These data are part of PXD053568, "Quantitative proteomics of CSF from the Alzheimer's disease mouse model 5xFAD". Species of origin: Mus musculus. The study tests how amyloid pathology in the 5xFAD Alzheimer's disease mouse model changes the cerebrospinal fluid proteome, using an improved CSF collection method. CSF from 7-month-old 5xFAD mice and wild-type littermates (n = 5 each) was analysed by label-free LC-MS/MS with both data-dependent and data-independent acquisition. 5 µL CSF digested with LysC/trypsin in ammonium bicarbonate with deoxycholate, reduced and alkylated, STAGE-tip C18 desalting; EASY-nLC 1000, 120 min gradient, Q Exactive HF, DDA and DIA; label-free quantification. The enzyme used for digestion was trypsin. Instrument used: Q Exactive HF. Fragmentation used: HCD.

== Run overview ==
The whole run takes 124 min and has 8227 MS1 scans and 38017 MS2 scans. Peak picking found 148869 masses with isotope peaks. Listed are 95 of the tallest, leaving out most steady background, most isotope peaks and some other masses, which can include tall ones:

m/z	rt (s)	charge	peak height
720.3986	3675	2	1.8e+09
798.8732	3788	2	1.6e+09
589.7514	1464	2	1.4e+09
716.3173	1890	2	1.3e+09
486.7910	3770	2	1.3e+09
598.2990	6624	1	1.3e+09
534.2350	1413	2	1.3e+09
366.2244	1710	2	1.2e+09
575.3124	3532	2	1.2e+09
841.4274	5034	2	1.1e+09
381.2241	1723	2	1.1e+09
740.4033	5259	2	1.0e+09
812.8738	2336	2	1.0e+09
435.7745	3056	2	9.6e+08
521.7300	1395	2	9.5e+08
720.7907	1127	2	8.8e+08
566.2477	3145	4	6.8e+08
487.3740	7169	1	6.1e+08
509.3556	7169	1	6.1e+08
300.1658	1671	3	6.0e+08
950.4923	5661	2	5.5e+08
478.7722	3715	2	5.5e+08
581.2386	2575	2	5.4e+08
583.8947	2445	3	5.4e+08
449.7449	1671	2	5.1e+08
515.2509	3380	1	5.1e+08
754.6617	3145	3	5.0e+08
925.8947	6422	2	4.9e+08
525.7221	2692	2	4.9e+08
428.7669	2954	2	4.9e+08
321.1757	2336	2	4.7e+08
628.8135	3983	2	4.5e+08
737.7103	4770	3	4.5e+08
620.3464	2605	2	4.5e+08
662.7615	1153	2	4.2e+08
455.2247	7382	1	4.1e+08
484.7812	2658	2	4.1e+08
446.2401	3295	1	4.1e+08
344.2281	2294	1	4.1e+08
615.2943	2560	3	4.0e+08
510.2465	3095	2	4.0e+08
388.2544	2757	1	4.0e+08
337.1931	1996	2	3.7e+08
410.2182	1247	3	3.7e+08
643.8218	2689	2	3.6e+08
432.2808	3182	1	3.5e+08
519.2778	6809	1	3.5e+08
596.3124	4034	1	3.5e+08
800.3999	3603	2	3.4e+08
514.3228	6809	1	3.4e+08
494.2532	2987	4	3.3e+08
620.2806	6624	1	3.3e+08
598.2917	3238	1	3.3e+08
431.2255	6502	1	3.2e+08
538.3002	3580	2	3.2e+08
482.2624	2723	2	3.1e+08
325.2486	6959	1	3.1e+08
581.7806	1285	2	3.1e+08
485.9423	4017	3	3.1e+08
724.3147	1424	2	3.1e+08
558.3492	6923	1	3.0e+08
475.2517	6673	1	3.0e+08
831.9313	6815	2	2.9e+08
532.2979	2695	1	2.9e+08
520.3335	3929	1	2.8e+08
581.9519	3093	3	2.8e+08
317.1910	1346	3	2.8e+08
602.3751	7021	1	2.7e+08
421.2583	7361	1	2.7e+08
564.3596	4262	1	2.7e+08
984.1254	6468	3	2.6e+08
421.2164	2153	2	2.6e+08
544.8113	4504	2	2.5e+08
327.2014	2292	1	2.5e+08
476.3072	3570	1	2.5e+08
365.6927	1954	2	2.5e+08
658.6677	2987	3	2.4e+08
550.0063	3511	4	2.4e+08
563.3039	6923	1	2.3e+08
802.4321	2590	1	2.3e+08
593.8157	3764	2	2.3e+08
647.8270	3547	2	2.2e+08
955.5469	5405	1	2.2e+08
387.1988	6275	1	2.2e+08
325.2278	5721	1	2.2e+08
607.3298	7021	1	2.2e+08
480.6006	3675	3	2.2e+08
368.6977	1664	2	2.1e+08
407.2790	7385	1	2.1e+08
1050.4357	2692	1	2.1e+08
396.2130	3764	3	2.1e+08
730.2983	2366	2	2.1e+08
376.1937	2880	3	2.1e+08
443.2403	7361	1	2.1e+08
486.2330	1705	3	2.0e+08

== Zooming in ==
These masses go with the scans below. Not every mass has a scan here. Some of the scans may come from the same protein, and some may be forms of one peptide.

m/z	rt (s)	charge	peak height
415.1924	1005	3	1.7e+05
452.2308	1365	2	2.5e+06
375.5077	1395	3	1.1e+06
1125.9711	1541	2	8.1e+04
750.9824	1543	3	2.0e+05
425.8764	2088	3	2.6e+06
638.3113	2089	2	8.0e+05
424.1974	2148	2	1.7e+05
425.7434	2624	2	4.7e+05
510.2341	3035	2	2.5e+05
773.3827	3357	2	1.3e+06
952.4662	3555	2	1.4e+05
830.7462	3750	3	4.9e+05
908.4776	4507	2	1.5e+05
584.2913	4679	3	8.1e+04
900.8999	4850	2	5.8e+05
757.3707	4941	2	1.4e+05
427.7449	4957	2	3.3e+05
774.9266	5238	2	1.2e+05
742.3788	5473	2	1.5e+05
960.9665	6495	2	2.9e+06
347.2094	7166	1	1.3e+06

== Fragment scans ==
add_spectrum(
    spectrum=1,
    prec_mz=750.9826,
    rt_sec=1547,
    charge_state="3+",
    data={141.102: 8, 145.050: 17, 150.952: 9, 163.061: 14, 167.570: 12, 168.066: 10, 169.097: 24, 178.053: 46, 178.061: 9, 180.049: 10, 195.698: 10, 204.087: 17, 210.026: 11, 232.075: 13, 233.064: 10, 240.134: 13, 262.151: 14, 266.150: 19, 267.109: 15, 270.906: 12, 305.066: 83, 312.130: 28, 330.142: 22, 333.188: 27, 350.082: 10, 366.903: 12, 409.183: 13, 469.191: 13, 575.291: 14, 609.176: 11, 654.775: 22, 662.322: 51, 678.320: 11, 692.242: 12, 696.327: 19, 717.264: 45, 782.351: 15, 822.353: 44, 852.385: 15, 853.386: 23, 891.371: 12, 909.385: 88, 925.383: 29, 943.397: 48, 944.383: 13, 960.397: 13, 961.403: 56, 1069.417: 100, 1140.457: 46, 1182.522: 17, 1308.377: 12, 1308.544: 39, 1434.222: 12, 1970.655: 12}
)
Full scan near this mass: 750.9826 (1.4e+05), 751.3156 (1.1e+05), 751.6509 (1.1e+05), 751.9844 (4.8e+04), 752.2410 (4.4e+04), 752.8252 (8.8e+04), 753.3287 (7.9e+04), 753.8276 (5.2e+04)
Interpreted peaks: 262.151 [y2]; 333.188 [y3]; 575.291 [y5]; 662.322 [y6]; 822.353 [y7]; 909.385 [y8]; 1069.417 [y9]; 1140.457 [y10]; 1308.544 [y12]; 654.775 [y12(2+)]; 961.403 [y18(2+)]; 330.142 [b5]; 696.327 [b9]; 943.397 [b11]; 1182.522 [b14]; 891.371 [y8-H2O]; 312.130 [b5-H2O]; 409.183 [b6-H2O]; 678.320 [b9-H2O]; 925.383 [b11-H2O]; 141.102 [int. PA-CO]; 169.097 [int. PA]; 232.075 [int. AC[+57.0215]]; 240.134 [int. PAA]; 266.150 [int. PPA]
Candidate peptides: {"AGGGSPPATSC[+57.0215]PAAC[+57.0215]SC[+57.0215]SNQASR": 0.99}

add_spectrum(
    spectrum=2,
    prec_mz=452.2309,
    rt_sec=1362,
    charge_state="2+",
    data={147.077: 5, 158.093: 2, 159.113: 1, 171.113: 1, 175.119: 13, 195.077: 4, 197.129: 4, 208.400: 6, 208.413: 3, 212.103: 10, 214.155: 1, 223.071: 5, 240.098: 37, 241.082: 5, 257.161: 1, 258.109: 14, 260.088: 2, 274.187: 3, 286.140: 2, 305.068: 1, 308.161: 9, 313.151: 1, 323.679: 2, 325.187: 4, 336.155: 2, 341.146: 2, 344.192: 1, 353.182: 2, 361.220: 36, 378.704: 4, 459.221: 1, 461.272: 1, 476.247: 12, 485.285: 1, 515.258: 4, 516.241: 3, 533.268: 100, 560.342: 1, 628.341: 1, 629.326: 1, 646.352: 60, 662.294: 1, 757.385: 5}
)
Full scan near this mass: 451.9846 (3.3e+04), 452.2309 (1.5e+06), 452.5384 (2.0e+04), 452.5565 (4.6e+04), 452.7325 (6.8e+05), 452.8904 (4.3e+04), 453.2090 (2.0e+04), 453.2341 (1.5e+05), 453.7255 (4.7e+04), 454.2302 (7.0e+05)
Interpreted peaks: 175.119 [y1]; 274.187 [y2]; 361.220 [y3]; 476.247 [y4]; 533.268 [y5]; 646.352 [y6]; 323.679 [y6(2+)]; 258.109 [b2]; 158.093 [y1-NH3]; 257.161 [y2-NH3]; 344.192 [y3-NH3]; 459.221 [y4-NH3]; 515.258 [y5-H2O]; 516.241 [y5-NH3]; 628.341 [y6-H2O]; 629.326 [y6-NH3]; 757.385 [y7-NH3]; 378.704 [y7-H2O(2+)]; 240.098 [b2-H2O]; 241.082 [b2-NH3]; 353.182 [b3-H2O]; 171.113 [int. IG]; 260.088 [int. GDS]; 286.140 [int. IGD]
Candidate peptides: {"EQIGDSVR": 0.99}

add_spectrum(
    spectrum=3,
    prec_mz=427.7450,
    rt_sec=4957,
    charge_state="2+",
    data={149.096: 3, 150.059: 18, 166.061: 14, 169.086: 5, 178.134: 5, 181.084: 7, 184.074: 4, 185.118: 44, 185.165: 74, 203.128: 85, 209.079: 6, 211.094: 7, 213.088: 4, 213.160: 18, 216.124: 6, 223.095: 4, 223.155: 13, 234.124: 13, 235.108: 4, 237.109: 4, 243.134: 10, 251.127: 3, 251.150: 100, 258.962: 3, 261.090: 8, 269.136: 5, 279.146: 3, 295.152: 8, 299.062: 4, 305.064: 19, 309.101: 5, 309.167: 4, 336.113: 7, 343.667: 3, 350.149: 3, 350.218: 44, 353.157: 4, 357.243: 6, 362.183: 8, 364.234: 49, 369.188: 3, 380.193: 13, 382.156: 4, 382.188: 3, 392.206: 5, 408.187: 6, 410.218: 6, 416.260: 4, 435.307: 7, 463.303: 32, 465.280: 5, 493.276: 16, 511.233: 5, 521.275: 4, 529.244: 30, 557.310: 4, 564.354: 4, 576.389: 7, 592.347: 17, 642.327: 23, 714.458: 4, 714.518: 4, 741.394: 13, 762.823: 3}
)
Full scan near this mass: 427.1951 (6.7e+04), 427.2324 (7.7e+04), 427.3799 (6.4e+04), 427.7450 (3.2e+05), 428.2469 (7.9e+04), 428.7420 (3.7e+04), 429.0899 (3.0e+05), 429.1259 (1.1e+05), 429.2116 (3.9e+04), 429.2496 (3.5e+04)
Interpreted peaks: 150.059 [y1]; 529.244 [y4]; 642.327 [y5]; 741.394 [y6]; 213.160 [b2]; 463.303 [b4]; 576.389 [b5]; 261.090 [y2-H2O]; 511.233 [y4-H2O]; 185.165 [a2]; 435.307 [a4]; 350.218 [int. VIH]; 362.183 [int. HLE-H2O]; 364.234 [int. IHL]; 380.193 [int. HLE]; 493.276 [int. IHLE]
Candidate peptides: {"IVIHLEM": 0.99}

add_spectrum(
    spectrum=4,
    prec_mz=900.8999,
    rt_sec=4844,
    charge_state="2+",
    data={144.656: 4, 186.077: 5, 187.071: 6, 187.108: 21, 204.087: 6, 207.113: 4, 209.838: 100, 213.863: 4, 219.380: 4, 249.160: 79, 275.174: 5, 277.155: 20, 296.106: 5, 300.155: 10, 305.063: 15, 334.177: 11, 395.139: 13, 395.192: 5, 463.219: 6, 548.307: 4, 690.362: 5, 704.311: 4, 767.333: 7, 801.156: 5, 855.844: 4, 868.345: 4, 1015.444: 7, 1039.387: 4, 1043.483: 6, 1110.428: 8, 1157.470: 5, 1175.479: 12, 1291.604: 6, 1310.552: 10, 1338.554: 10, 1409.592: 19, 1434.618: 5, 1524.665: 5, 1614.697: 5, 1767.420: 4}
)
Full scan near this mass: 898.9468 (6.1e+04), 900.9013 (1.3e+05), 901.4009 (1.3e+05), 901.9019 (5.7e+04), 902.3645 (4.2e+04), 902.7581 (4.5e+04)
Interpreted peaks: 187.108 [y2]; 1524.665 [y13]; 277.155 [b2]; 334.177 [b3]; 463.219 [b4]; 1043.483 [b9]; 1291.604 [b11]; 1614.697 [b13]; 1434.618 [b12-NH3]; 249.160 [a2]; 300.155 [int. IGE]; 395.139 [int. C[+57.0215]YA]
Candidate peptides: {"YIGELDQSHFTC[+57.0215]YAP": 0.85}

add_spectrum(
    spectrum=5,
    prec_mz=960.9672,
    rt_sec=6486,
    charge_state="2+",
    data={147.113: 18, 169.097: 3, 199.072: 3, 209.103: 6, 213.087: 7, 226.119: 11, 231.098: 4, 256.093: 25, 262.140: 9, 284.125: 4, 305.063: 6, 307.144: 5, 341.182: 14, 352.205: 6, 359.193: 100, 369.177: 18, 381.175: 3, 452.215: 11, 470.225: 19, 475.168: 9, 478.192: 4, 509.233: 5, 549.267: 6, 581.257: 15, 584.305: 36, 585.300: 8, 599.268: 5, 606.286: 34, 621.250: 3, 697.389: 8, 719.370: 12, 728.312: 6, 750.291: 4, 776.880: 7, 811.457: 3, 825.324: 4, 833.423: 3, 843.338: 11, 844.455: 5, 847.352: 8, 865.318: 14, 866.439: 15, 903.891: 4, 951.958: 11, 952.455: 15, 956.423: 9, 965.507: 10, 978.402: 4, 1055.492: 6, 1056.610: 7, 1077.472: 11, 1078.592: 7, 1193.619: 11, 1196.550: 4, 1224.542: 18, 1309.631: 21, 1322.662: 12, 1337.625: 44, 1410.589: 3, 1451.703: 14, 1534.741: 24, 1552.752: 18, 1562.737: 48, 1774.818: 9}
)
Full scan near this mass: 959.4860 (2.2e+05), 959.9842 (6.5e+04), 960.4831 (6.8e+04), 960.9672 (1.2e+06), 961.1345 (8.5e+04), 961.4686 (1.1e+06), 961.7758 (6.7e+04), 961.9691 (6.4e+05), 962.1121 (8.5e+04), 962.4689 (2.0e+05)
Interpreted peaks: no assignments
Candidate peptides: no confident match

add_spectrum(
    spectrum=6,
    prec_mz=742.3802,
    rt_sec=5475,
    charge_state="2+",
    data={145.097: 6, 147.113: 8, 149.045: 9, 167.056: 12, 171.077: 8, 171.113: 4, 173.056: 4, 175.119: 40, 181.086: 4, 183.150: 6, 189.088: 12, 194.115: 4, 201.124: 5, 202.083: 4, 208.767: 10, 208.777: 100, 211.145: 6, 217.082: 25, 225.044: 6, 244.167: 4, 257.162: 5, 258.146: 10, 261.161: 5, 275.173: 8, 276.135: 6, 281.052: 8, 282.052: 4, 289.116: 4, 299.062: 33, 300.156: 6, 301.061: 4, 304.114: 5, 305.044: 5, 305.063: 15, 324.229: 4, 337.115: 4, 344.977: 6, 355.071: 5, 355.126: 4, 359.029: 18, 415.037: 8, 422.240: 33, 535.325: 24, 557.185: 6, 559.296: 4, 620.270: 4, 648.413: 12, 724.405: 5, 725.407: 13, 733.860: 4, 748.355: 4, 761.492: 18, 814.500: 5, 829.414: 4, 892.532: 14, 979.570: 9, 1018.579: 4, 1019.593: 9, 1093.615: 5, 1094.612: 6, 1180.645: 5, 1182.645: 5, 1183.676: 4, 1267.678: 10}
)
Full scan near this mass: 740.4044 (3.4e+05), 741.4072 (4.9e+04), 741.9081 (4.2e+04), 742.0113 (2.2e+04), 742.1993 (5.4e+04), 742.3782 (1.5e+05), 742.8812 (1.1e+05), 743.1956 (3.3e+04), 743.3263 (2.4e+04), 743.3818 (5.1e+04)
Interpreted peaks: 147.113 [y1]; 275.173 [y2]; 422.240 [y3]; 535.325 [y4]; 648.413 [y5]; 761.492 [y6]; 892.532 [y7]; 979.570 [y8]; 1093.615 [y9]; 1180.645 [y10]; 1267.678 [y11]; 217.082 [b2]; 304.114 [b3]; 257.162 [y2-H2O]; 258.146 [y2-NH3]; 189.088 [a2]; 733.860 [parent-NH3(2+)]; 289.116 [int. SSN]; 1094.612 [y9+i]
Candidate peptides: {"TDSSNSMLIIFQK": 0.99}

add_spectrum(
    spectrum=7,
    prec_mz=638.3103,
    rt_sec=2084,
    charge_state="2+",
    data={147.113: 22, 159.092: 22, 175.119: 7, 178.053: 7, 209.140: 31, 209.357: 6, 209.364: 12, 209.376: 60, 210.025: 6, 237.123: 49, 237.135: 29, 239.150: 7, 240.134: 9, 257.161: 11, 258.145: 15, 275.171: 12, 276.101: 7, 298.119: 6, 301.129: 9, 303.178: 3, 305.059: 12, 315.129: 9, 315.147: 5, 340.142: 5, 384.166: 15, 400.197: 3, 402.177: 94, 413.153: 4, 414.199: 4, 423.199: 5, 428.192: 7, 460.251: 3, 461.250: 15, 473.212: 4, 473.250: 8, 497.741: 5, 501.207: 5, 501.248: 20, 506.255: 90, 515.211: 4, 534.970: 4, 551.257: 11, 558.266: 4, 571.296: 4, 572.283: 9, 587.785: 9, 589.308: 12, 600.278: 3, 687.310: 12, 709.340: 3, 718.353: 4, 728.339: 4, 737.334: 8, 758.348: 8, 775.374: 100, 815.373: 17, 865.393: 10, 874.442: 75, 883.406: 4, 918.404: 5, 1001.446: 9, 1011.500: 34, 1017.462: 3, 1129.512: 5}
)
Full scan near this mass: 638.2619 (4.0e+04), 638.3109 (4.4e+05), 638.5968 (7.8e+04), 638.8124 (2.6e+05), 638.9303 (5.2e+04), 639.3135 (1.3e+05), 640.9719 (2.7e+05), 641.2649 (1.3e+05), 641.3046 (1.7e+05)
Interpreted peaks: 147.113 [y1]; 275.171 [y2]; 461.250 [y3]; 589.308 [y4]; 718.353 [y5]; 775.374 [y6]; 874.442 [y7]; 1011.500 [y8]; 506.255 [y8(2+)]; 587.785 [y9(2+)]; 402.177 [b3]; 501.248 [b4]; 558.266 [b5]; 687.310 [b6]; 815.373 [b7]; 1001.446 [b8]; 1129.512 [b9]; 257.161 [y2-H2O]; 258.145 [y2-NH3]; 571.296 [y4-H2O]; 572.283 [y4-NH3]; 758.348 [y6-NH3]; 497.741 [y8-NH3(2+)]; 384.166 [b3-H2O]; 237.123 [a2]; 473.250 [a4]; 209.140 [int. HV-CO]; 237.135 [int. HV]; 301.129 [int. YH]; 315.129 [int. GEQ]; 315.147 [int. QW]; 400.197 [int. YHV]; 414.199 [int. VGEQ]; 423.199 [int. HVGE]; 501.207 [int. GEQW]; 159.092 [immonium W]
Candidate peptides: {"TYHVGEQWQK": 0.99}

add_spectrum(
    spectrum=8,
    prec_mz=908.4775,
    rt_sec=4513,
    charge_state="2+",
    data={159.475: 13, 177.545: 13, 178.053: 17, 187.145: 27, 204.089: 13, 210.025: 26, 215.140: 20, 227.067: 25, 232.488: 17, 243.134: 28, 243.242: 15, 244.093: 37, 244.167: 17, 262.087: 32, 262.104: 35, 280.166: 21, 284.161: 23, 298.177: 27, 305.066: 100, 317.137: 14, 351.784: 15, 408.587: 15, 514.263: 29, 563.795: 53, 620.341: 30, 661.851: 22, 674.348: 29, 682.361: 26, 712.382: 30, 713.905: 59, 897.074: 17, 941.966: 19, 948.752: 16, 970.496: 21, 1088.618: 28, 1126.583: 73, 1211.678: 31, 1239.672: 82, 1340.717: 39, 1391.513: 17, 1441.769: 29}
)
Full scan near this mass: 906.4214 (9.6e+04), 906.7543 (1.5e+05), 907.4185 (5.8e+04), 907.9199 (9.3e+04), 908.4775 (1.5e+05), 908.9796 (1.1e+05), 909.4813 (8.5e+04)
Interpreted peaks: 262.104 [y2]; 674.348 [b6]; 970.496 [b9]; 514.263 [b10(2+)]; 1126.583 [b11]; 563.795 [b11(2+)]; 1239.672 [b12]; 620.341 [b12(2+)]; 1340.717 [b13]; 1441.769 [b14]; 244.093 [y2-H2O]; 712.382 [b14-H2O(2+)]; 1211.678 [a12]; 187.145 [int. TL-CO]; 215.140 [int. TL]; 243.134 [int. LE]
Candidate peptides: {"DTLTSRPAQGVITTLEN": 0.99}

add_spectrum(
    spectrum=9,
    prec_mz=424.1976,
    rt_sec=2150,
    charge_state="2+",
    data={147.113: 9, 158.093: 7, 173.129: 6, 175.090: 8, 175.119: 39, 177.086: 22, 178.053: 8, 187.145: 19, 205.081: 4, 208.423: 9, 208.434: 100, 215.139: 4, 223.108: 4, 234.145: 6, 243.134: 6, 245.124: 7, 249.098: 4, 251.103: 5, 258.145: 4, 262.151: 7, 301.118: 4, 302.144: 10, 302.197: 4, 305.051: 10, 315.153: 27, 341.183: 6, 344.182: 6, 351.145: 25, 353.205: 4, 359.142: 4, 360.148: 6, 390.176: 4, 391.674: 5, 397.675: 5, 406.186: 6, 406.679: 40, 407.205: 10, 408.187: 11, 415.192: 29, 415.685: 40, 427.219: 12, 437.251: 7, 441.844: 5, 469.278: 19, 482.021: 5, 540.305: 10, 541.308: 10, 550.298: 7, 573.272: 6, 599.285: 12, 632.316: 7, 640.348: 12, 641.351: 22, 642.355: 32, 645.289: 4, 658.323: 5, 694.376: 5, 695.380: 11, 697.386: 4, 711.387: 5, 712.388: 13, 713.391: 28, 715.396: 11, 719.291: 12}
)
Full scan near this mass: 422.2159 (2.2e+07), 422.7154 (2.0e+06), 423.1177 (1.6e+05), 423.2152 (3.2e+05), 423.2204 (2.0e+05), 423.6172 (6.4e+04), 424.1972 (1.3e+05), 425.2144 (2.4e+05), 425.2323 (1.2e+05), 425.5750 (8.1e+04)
Interpreted peaks: no assignments
Candidate peptides: not identified

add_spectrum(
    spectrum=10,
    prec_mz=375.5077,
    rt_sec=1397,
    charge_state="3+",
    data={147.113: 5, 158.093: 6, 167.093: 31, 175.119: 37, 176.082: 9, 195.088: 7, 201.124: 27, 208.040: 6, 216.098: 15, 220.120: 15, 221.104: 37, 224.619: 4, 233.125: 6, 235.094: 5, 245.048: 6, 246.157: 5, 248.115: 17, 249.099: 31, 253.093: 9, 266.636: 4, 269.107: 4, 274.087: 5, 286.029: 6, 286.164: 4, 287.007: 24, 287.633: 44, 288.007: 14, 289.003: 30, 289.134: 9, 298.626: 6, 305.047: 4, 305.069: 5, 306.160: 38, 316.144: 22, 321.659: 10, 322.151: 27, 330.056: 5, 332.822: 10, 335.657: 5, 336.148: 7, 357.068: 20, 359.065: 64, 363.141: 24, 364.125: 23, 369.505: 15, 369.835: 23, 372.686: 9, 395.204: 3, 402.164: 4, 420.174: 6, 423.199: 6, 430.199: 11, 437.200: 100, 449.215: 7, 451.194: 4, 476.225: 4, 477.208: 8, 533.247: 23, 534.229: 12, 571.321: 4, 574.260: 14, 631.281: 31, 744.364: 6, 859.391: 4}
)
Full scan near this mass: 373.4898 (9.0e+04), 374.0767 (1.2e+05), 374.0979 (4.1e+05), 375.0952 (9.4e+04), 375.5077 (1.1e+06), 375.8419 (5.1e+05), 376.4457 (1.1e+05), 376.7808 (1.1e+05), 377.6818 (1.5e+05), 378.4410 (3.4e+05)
Interpreted peaks: 175.119 [y1]; 306.160 [y2]; 437.200 [y3]; 574.260 [y4]; 287.633 [y4(2+)]; 631.281 [y5]; 316.144 [y5(2+)]; 744.364 [y6]; 372.686 [y6(2+)]; 859.391 [y7]; 430.199 [y7(2+)]; 332.822 [y8(3+)]; 158.093 [y1-NH3]; 289.134 [y2-NH3]; 420.174 [y3-NH3]; 248.115 [b2-H2O]; 249.099 [b2-NH3]; 363.141 [b3-H2O]; 364.125 [b3-NH3]; 476.225 [b4-H2O]; 477.208 [b4-NH3]; 533.247 [b5-H2O]; 534.229 [b5-NH3]; 335.657 [b6-H2O(2+)]; 336.148 [b6-NH3(2+)]; 369.505 [parent-H2O(3+)]; 369.835 [parent-NH3(3+)]; 167.093 [int. GH-CO]; 195.088 [int. GH]; 253.093 [int. HD]; 269.107 [int. HM]; 423.199 [int. HDLG]
Candidate peptides: {"QHDLGHMMR": 0.99}

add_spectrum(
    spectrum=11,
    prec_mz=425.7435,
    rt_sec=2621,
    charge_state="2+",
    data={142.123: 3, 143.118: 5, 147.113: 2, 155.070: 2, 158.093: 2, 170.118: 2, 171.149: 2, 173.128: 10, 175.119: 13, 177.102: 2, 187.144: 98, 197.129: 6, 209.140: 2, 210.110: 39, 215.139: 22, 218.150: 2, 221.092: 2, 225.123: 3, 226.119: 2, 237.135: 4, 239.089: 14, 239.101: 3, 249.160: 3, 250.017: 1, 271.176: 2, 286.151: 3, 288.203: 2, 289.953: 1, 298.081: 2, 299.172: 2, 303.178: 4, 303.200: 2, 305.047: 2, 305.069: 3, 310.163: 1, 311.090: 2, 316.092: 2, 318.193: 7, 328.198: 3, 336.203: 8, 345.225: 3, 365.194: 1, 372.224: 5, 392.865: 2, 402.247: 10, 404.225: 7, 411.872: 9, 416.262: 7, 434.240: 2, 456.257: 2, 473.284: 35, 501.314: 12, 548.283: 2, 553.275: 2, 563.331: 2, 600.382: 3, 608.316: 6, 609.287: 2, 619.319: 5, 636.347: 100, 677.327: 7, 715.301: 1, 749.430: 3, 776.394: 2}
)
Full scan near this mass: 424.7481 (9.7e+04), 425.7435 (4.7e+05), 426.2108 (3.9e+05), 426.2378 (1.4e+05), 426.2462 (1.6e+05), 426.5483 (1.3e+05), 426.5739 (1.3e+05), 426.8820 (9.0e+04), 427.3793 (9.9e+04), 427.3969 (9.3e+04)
Interpreted peaks: 175.119 [y1]; 288.203 [y2]; 345.225 [y3]; 416.262 [y4]; 473.284 [y5]; 636.347 [y6]; 749.430 [y7]; 215.139 [b2]; 158.093 [y1-NH3]; 271.176 [y2-NH3]; 328.198 [y3-NH3]; 456.257 [y5-NH3]; 619.319 [y6-NH3]; 310.163 [y6-NH3(2+)]; 197.129 [b2-H2O]; 187.144 [a2]; 221.092 [int. YG]; 299.172 [int. GAGL]
Candidate peptides: {"TLYGAGLR": 0.99}

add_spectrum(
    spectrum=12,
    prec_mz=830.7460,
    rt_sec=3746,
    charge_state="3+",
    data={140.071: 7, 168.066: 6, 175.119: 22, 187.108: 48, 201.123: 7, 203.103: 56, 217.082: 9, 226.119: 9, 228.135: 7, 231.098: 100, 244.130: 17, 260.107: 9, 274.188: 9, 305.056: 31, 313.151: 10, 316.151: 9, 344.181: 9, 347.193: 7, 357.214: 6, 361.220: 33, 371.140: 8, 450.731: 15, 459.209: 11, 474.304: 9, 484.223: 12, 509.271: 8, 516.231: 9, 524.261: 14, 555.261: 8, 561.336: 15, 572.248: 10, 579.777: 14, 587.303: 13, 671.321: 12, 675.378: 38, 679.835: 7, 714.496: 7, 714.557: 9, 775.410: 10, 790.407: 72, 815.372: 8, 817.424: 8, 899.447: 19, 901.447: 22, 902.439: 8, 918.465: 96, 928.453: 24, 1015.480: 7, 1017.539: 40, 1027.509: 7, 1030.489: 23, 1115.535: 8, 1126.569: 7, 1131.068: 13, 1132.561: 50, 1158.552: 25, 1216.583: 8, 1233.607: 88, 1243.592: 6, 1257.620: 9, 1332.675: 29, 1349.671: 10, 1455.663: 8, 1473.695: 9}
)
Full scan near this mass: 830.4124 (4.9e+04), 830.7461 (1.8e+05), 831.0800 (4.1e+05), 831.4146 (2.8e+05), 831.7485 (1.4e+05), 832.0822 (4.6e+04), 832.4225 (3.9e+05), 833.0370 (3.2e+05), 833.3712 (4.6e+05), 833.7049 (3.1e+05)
Interpreted peaks: 175.119 [y1]; 274.188 [y2]; 361.220 [y3]; 474.304 [y4]; 561.336 [y5]; 675.378 [y6]; 790.407 [y7]; 918.465 [y8]; 1017.539 [y9]; 509.271 [y9(2+)]; 1132.561 [y10]; 1233.607 [y11]; 1332.675 [y12]; 231.098 [b2]; 344.181 [b3]; 459.209 [b4]; 587.303 [b5]; 899.447 [b8]; 1030.489 [b9]; 1158.552 [b10]; 579.777 [b10(2+)]; 1257.620 [b11]; 679.835 [b12(2+)]; 1473.695 [b13]; 450.731 [y8-H2O(2+)]; 1115.535 [y10-NH3]; 1216.583 [y11-NH3]; 671.321 [b12-NH3(2+)]; 203.103 [a2]; 187.108 [int. SV]; 201.123 [int. VT]; 217.082 [int. TD]; 228.135 [int. QV]; 244.130 [int. DK]; 260.107 [int. QM]; 313.151 [int. PSQ]; 316.151 [int. VTD]; 357.214 [int. IDK]; 572.248 [int. PSQMQ]
Candidate peptides: {"TEIDKPSQMQVTDVQDNSISVR": 0.99}

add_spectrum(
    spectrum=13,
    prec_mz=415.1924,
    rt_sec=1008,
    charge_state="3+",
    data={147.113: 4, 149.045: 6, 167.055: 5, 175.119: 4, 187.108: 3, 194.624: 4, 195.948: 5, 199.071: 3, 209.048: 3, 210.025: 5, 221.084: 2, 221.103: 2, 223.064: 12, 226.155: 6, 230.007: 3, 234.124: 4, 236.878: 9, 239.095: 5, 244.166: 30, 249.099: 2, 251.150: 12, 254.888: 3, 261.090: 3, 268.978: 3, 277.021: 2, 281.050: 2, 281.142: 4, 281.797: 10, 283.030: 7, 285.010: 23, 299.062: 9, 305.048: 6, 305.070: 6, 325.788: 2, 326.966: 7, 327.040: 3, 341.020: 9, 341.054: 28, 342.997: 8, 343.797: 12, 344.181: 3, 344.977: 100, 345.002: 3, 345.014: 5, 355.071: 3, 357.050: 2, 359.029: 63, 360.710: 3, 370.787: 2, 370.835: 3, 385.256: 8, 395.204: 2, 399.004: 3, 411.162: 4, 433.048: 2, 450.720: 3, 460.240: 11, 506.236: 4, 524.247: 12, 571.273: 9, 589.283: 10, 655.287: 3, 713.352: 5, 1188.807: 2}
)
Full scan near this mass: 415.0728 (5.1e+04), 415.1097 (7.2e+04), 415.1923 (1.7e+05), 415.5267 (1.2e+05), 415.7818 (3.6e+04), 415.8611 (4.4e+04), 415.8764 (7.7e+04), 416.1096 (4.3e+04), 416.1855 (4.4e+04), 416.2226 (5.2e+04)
Interpreted peaks: 147.113 [y1]; 244.166 [y2]; 187.108 [y3(2+)]; 460.240 [y4]; 589.283 [y5]; 251.150 [b2]; 395.204 [b4]; 524.247 [b5]; 655.287 [b6]; 226.155 [y2-H2O]; 571.273 [y5-H2O]; 506.236 [b5-H2O]
Candidate peptides: {"LHSGEMESEPK": 0.99}

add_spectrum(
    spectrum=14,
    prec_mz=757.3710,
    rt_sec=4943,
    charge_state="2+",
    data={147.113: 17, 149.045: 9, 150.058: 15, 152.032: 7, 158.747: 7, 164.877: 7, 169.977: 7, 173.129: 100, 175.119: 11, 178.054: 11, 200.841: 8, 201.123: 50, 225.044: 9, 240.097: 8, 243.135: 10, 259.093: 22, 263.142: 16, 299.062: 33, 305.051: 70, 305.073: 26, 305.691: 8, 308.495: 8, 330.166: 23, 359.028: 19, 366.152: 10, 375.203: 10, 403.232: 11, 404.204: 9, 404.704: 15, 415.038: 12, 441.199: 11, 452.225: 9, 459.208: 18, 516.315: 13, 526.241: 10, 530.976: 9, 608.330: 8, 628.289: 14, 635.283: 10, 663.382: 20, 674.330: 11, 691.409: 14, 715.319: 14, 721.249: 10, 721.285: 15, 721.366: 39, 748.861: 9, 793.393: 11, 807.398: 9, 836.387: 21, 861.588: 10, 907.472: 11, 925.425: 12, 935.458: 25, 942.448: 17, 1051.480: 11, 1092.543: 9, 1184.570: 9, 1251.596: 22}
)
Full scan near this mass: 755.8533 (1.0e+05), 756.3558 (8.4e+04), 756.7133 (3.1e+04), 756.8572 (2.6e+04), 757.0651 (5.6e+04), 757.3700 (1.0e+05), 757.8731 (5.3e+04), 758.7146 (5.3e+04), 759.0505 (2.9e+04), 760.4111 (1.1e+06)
Interpreted peaks: 150.058 [y1]; 263.142 [y2]; 628.289 [y5]; 715.319 [y6]; 942.448 [y8]; 1184.570 [y10]; 201.123 [b2]; 330.166 [b3]; 459.208 [b4]; 1251.596 [b11]; 925.425 [y8-NH3]; 441.199 [b4-H2O]; 674.330 [b12-NH3(2+)]; 173.129 [a2]; 748.861 [parent-NH3(2+)]; 366.152 [int. HNN]; 452.225 [int. NLSH]
Candidate peptides: {"SLEELNLSHNNLM": 0.99}

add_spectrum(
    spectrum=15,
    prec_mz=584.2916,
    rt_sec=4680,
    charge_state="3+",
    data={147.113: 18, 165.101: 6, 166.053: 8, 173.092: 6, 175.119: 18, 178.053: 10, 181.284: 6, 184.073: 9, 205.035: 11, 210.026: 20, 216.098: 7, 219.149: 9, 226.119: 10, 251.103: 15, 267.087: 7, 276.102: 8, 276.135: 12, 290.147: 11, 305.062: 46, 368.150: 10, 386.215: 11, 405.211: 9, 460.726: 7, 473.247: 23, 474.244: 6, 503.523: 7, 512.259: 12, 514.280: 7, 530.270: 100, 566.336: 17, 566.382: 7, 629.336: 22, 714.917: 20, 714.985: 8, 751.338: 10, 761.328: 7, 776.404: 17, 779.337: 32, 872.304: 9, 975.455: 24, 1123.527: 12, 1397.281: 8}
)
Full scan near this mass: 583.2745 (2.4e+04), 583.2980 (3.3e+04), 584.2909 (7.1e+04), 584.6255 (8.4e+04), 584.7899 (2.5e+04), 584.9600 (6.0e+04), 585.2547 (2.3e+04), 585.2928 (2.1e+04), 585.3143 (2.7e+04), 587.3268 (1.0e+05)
Interpreted peaks: 175.119 [y1]; 165.101 [y3(2+)]; 386.215 [y4]; 473.247 [y5]; 530.270 [y6]; 629.336 [y7]; 776.404 [y8]; 779.337 [b6]; 975.455 [b8]; 512.259 [y6-H2O]; 761.328 [b6-H2O]; 251.103 [a2]; 751.338 [a6]
Candidate peptides: {"DYLSHYPVFVGSGPGR": 0.99}

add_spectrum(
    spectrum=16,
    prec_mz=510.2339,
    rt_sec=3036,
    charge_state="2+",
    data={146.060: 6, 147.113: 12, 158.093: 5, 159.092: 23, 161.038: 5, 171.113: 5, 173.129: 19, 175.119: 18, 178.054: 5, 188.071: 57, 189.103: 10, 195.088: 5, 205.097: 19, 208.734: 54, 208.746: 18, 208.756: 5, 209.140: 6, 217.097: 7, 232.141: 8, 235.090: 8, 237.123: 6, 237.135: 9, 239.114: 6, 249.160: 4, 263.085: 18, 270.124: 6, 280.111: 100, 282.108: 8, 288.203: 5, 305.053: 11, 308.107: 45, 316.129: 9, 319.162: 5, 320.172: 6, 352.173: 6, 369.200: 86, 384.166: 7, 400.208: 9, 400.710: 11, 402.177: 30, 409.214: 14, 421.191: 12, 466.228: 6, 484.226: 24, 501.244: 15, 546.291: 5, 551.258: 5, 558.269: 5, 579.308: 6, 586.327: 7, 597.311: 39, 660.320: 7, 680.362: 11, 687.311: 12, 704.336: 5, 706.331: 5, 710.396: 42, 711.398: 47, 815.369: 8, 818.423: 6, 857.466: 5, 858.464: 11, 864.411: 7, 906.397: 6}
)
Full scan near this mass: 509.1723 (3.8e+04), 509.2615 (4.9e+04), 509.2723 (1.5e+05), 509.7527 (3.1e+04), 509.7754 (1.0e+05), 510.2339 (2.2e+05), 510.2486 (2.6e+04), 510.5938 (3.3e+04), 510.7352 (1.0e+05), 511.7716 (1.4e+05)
Compared with scan 7, the neutral mass is about 256.15 Da lighter. Shared peaks include that scan's b3, b4, b5, b6 and b7. Shifted by that mass: scan 7's y3 to 205.097 (y1 here).
Interpreted peaks: 205.097 [y1]; 402.177 [b3]; 501.244 [b4]; 558.269 [b5]; 687.311 [b6]; 815.369 [b7]; 316.129 [y2-NH3]; 384.166 [b3-H2O]; 237.123 [a2]; 159.092 [immonium W]
Candidate peptides: {"TYHVGEQW": 0.75}

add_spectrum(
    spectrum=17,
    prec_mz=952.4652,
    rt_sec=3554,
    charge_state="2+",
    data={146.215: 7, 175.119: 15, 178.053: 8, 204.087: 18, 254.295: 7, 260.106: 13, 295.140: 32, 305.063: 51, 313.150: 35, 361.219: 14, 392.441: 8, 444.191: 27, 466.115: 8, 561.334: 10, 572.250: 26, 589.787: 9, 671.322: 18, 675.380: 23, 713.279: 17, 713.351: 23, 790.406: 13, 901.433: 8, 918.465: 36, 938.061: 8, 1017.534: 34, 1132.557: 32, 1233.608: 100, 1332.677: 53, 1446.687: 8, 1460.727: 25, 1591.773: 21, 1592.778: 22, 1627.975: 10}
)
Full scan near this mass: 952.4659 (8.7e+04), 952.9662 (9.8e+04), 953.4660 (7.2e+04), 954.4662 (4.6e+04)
Relative to scan 12, this peptide measures about 586.30 Da lighter. Recurring here: scan 12's y5, y6, y7, y8, y9, y10, y11 and y12. Moved by the same mass: that scan's b8 to 313.150 (b3 here), b9 to 444.191 (b4 here), b10 to 572.250 (b5 here), b11 to 671.322 (b6 here).
Interpreted peaks: 175.119 [y1]; 361.219 [y3]; 561.334 [y5]; 675.380 [y6]; 790.406 [y7]; 918.465 [y8]; 1017.534 [y9]; 1132.557 [y10]; 1233.608 [y11]; 1332.677 [y12]; 1460.727 [y13]; 1591.773 [y14]; 313.150 [b3]; 444.191 [b4]; 572.250 [b5]; 671.322 [b6]; 901.433 [y8-NH3]; 295.140 [b3-H2O]; 260.106 [int. QM]; 1592.778 [y14+i]
Candidate peptides: {"PSQMQVTDVQDNSISVR": 0.99}

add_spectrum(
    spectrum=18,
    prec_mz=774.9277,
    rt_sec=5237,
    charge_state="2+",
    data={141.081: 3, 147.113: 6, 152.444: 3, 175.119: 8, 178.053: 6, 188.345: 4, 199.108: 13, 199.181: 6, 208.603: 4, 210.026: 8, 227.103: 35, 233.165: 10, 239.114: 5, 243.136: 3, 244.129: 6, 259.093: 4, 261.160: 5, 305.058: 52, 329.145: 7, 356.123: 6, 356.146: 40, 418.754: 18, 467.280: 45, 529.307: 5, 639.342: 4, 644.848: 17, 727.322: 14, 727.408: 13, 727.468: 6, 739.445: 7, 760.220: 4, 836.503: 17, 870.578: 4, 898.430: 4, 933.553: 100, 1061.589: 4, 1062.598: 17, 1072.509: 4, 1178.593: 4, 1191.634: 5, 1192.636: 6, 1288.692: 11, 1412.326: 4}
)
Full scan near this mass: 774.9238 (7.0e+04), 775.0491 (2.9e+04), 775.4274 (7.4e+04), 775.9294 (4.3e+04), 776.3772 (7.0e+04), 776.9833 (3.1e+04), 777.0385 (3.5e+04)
Interpreted peaks: 175.119 [y1]; 529.307 [y5]; 739.445 [y7]; 836.503 [y8]; 418.754 [y8(2+)]; 933.553 [y9]; 467.280 [y9(2+)]; 1062.598 [y10]; 1191.634 [y11]; 1288.692 [y12]; 644.848 [y12(2+)]; 261.160 [b2]; 233.165 [a2]; 199.108 [int. PE-CO]; 227.103 [int. PE]; 259.093 [int. EE]; 356.146 [int. PEE]; 1192.636 [y11+i]
Candidate peptides: {"LFPEEPPPLSVAPR": 0.99}

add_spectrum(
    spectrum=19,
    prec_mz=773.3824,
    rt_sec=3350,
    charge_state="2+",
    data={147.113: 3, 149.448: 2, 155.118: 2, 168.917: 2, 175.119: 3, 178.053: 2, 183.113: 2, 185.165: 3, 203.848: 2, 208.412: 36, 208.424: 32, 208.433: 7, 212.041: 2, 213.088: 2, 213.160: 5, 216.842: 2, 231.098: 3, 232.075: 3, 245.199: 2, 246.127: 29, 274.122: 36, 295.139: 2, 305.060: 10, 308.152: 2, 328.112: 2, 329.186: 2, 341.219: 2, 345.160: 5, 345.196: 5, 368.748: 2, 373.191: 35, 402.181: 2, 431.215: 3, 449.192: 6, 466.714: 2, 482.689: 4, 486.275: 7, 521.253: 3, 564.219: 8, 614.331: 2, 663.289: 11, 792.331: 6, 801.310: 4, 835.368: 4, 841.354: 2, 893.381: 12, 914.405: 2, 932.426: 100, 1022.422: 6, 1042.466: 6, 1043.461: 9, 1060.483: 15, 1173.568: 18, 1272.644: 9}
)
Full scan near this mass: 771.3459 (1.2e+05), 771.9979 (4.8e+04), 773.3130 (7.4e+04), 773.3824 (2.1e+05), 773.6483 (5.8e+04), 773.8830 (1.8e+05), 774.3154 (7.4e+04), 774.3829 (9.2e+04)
Interpreted peaks: 175.119 [y1]; 521.253 [y5]; 835.368 [y8]; 932.426 [y9]; 466.714 [y9(2+)]; 1060.483 [y10]; 1173.568 [y11]; 1272.644 [y12]; 274.122 [b2]; 373.191 [b3]; 486.275 [b4]; 614.331 [b5]; 1042.466 [y10-H2O]; 1043.461 [y10-NH3]; 246.127 [a2]; 345.196 [a3]; 185.165 [int. IV-CO]; 213.160 [int. IV]; 341.219 [int. VLQ]
Candidate peptides: {"C[+57.0215]IVLQPGQESGMAR": 0.99}

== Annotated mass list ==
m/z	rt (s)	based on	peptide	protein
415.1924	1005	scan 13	LHSGEMESEPK	Vcam1
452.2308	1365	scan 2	EQIGDSVR	Ifnar2 (or a close relative)
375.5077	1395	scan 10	QHDLGHMMR	Fn1
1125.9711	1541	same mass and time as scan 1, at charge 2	AGGGSPPATSC[+57.0215]PAAC[+57.0215]SC[+57.0215]SNQASR	Lrrc4b
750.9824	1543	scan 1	AGGGSPPATSC[+57.0215]PAAC[+57.0215]SC[+57.0215]SNQASR	Lrrc4b
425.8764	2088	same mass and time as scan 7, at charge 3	TYHVGEQWQK	Fn1
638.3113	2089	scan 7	TYHVGEQWQK	Fn1
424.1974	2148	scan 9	not assigned	-
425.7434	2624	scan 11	TLYGAGLR	Kiaa0319l
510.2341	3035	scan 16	TYHVGEQW (uncertain)	Fn1, if the peptide is right
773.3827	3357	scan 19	C[+57.0215]IVLQPGQESGMAR	Ifnar2
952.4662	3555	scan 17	PSQMQVTDVQDNSISVR	Fn1
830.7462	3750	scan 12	TEIDKPSQMQVTDVQDNSISVR	Fn1
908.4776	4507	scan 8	DTLTSRPAQGVITTLEN	Fn1
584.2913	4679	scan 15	DYLSHYPVFVGSGPGR	Sema6b
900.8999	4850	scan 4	YIGELDQSHFTC[+57.0215]YAP	Lrrc4b
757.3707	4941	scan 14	SLEELNLSHNNLM	Lrrc4b
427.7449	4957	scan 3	IVIHLEM	Cpq
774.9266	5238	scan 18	LFPEEPPPLSVAPR	Sema6b
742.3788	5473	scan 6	TDSSNSMLIIFQK	Kiaa0319l
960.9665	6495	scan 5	not assigned	-
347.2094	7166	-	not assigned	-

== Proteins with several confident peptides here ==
- Scans 1, 4 and 14: 3 peptides of Leucine-rich repeat-containing protein 4B (Lrrc4b, P0C192). These scans cover residues 49-71, 280-292 and 352-366 of its 709 residues.
- Scans 2 and 19: 2 peptides of Isoform 3 of Interferon alpha/beta receptor 2 (Ifnar2, O35664-3). These scans cover residues 175-182 and 227-240 of its 248 residues. 1 of the peptides could also come from a close relative.
- Scans 6 and 11: 2 peptides of Dyslexia-associated protein KIAA0319-like protein (Kiaa0319l, Q8K135). These scans cover residues 59-66 and 121-133 of its 1048 residues.
- Scans 7, 8, 10, 12 and 17: 5 peptides of Fibronectin (Fn1, P11276). These scans cover residues 487-495, 1630-1651, 1887-1903 and 2391-2400 of its 2477 residues. Scan 16 may belong here too.
- Scans 15 and 18: 2 peptides of Semaphorin-6B (Sema6b, O54951). These scans cover residues 27-56 of its 886 residues.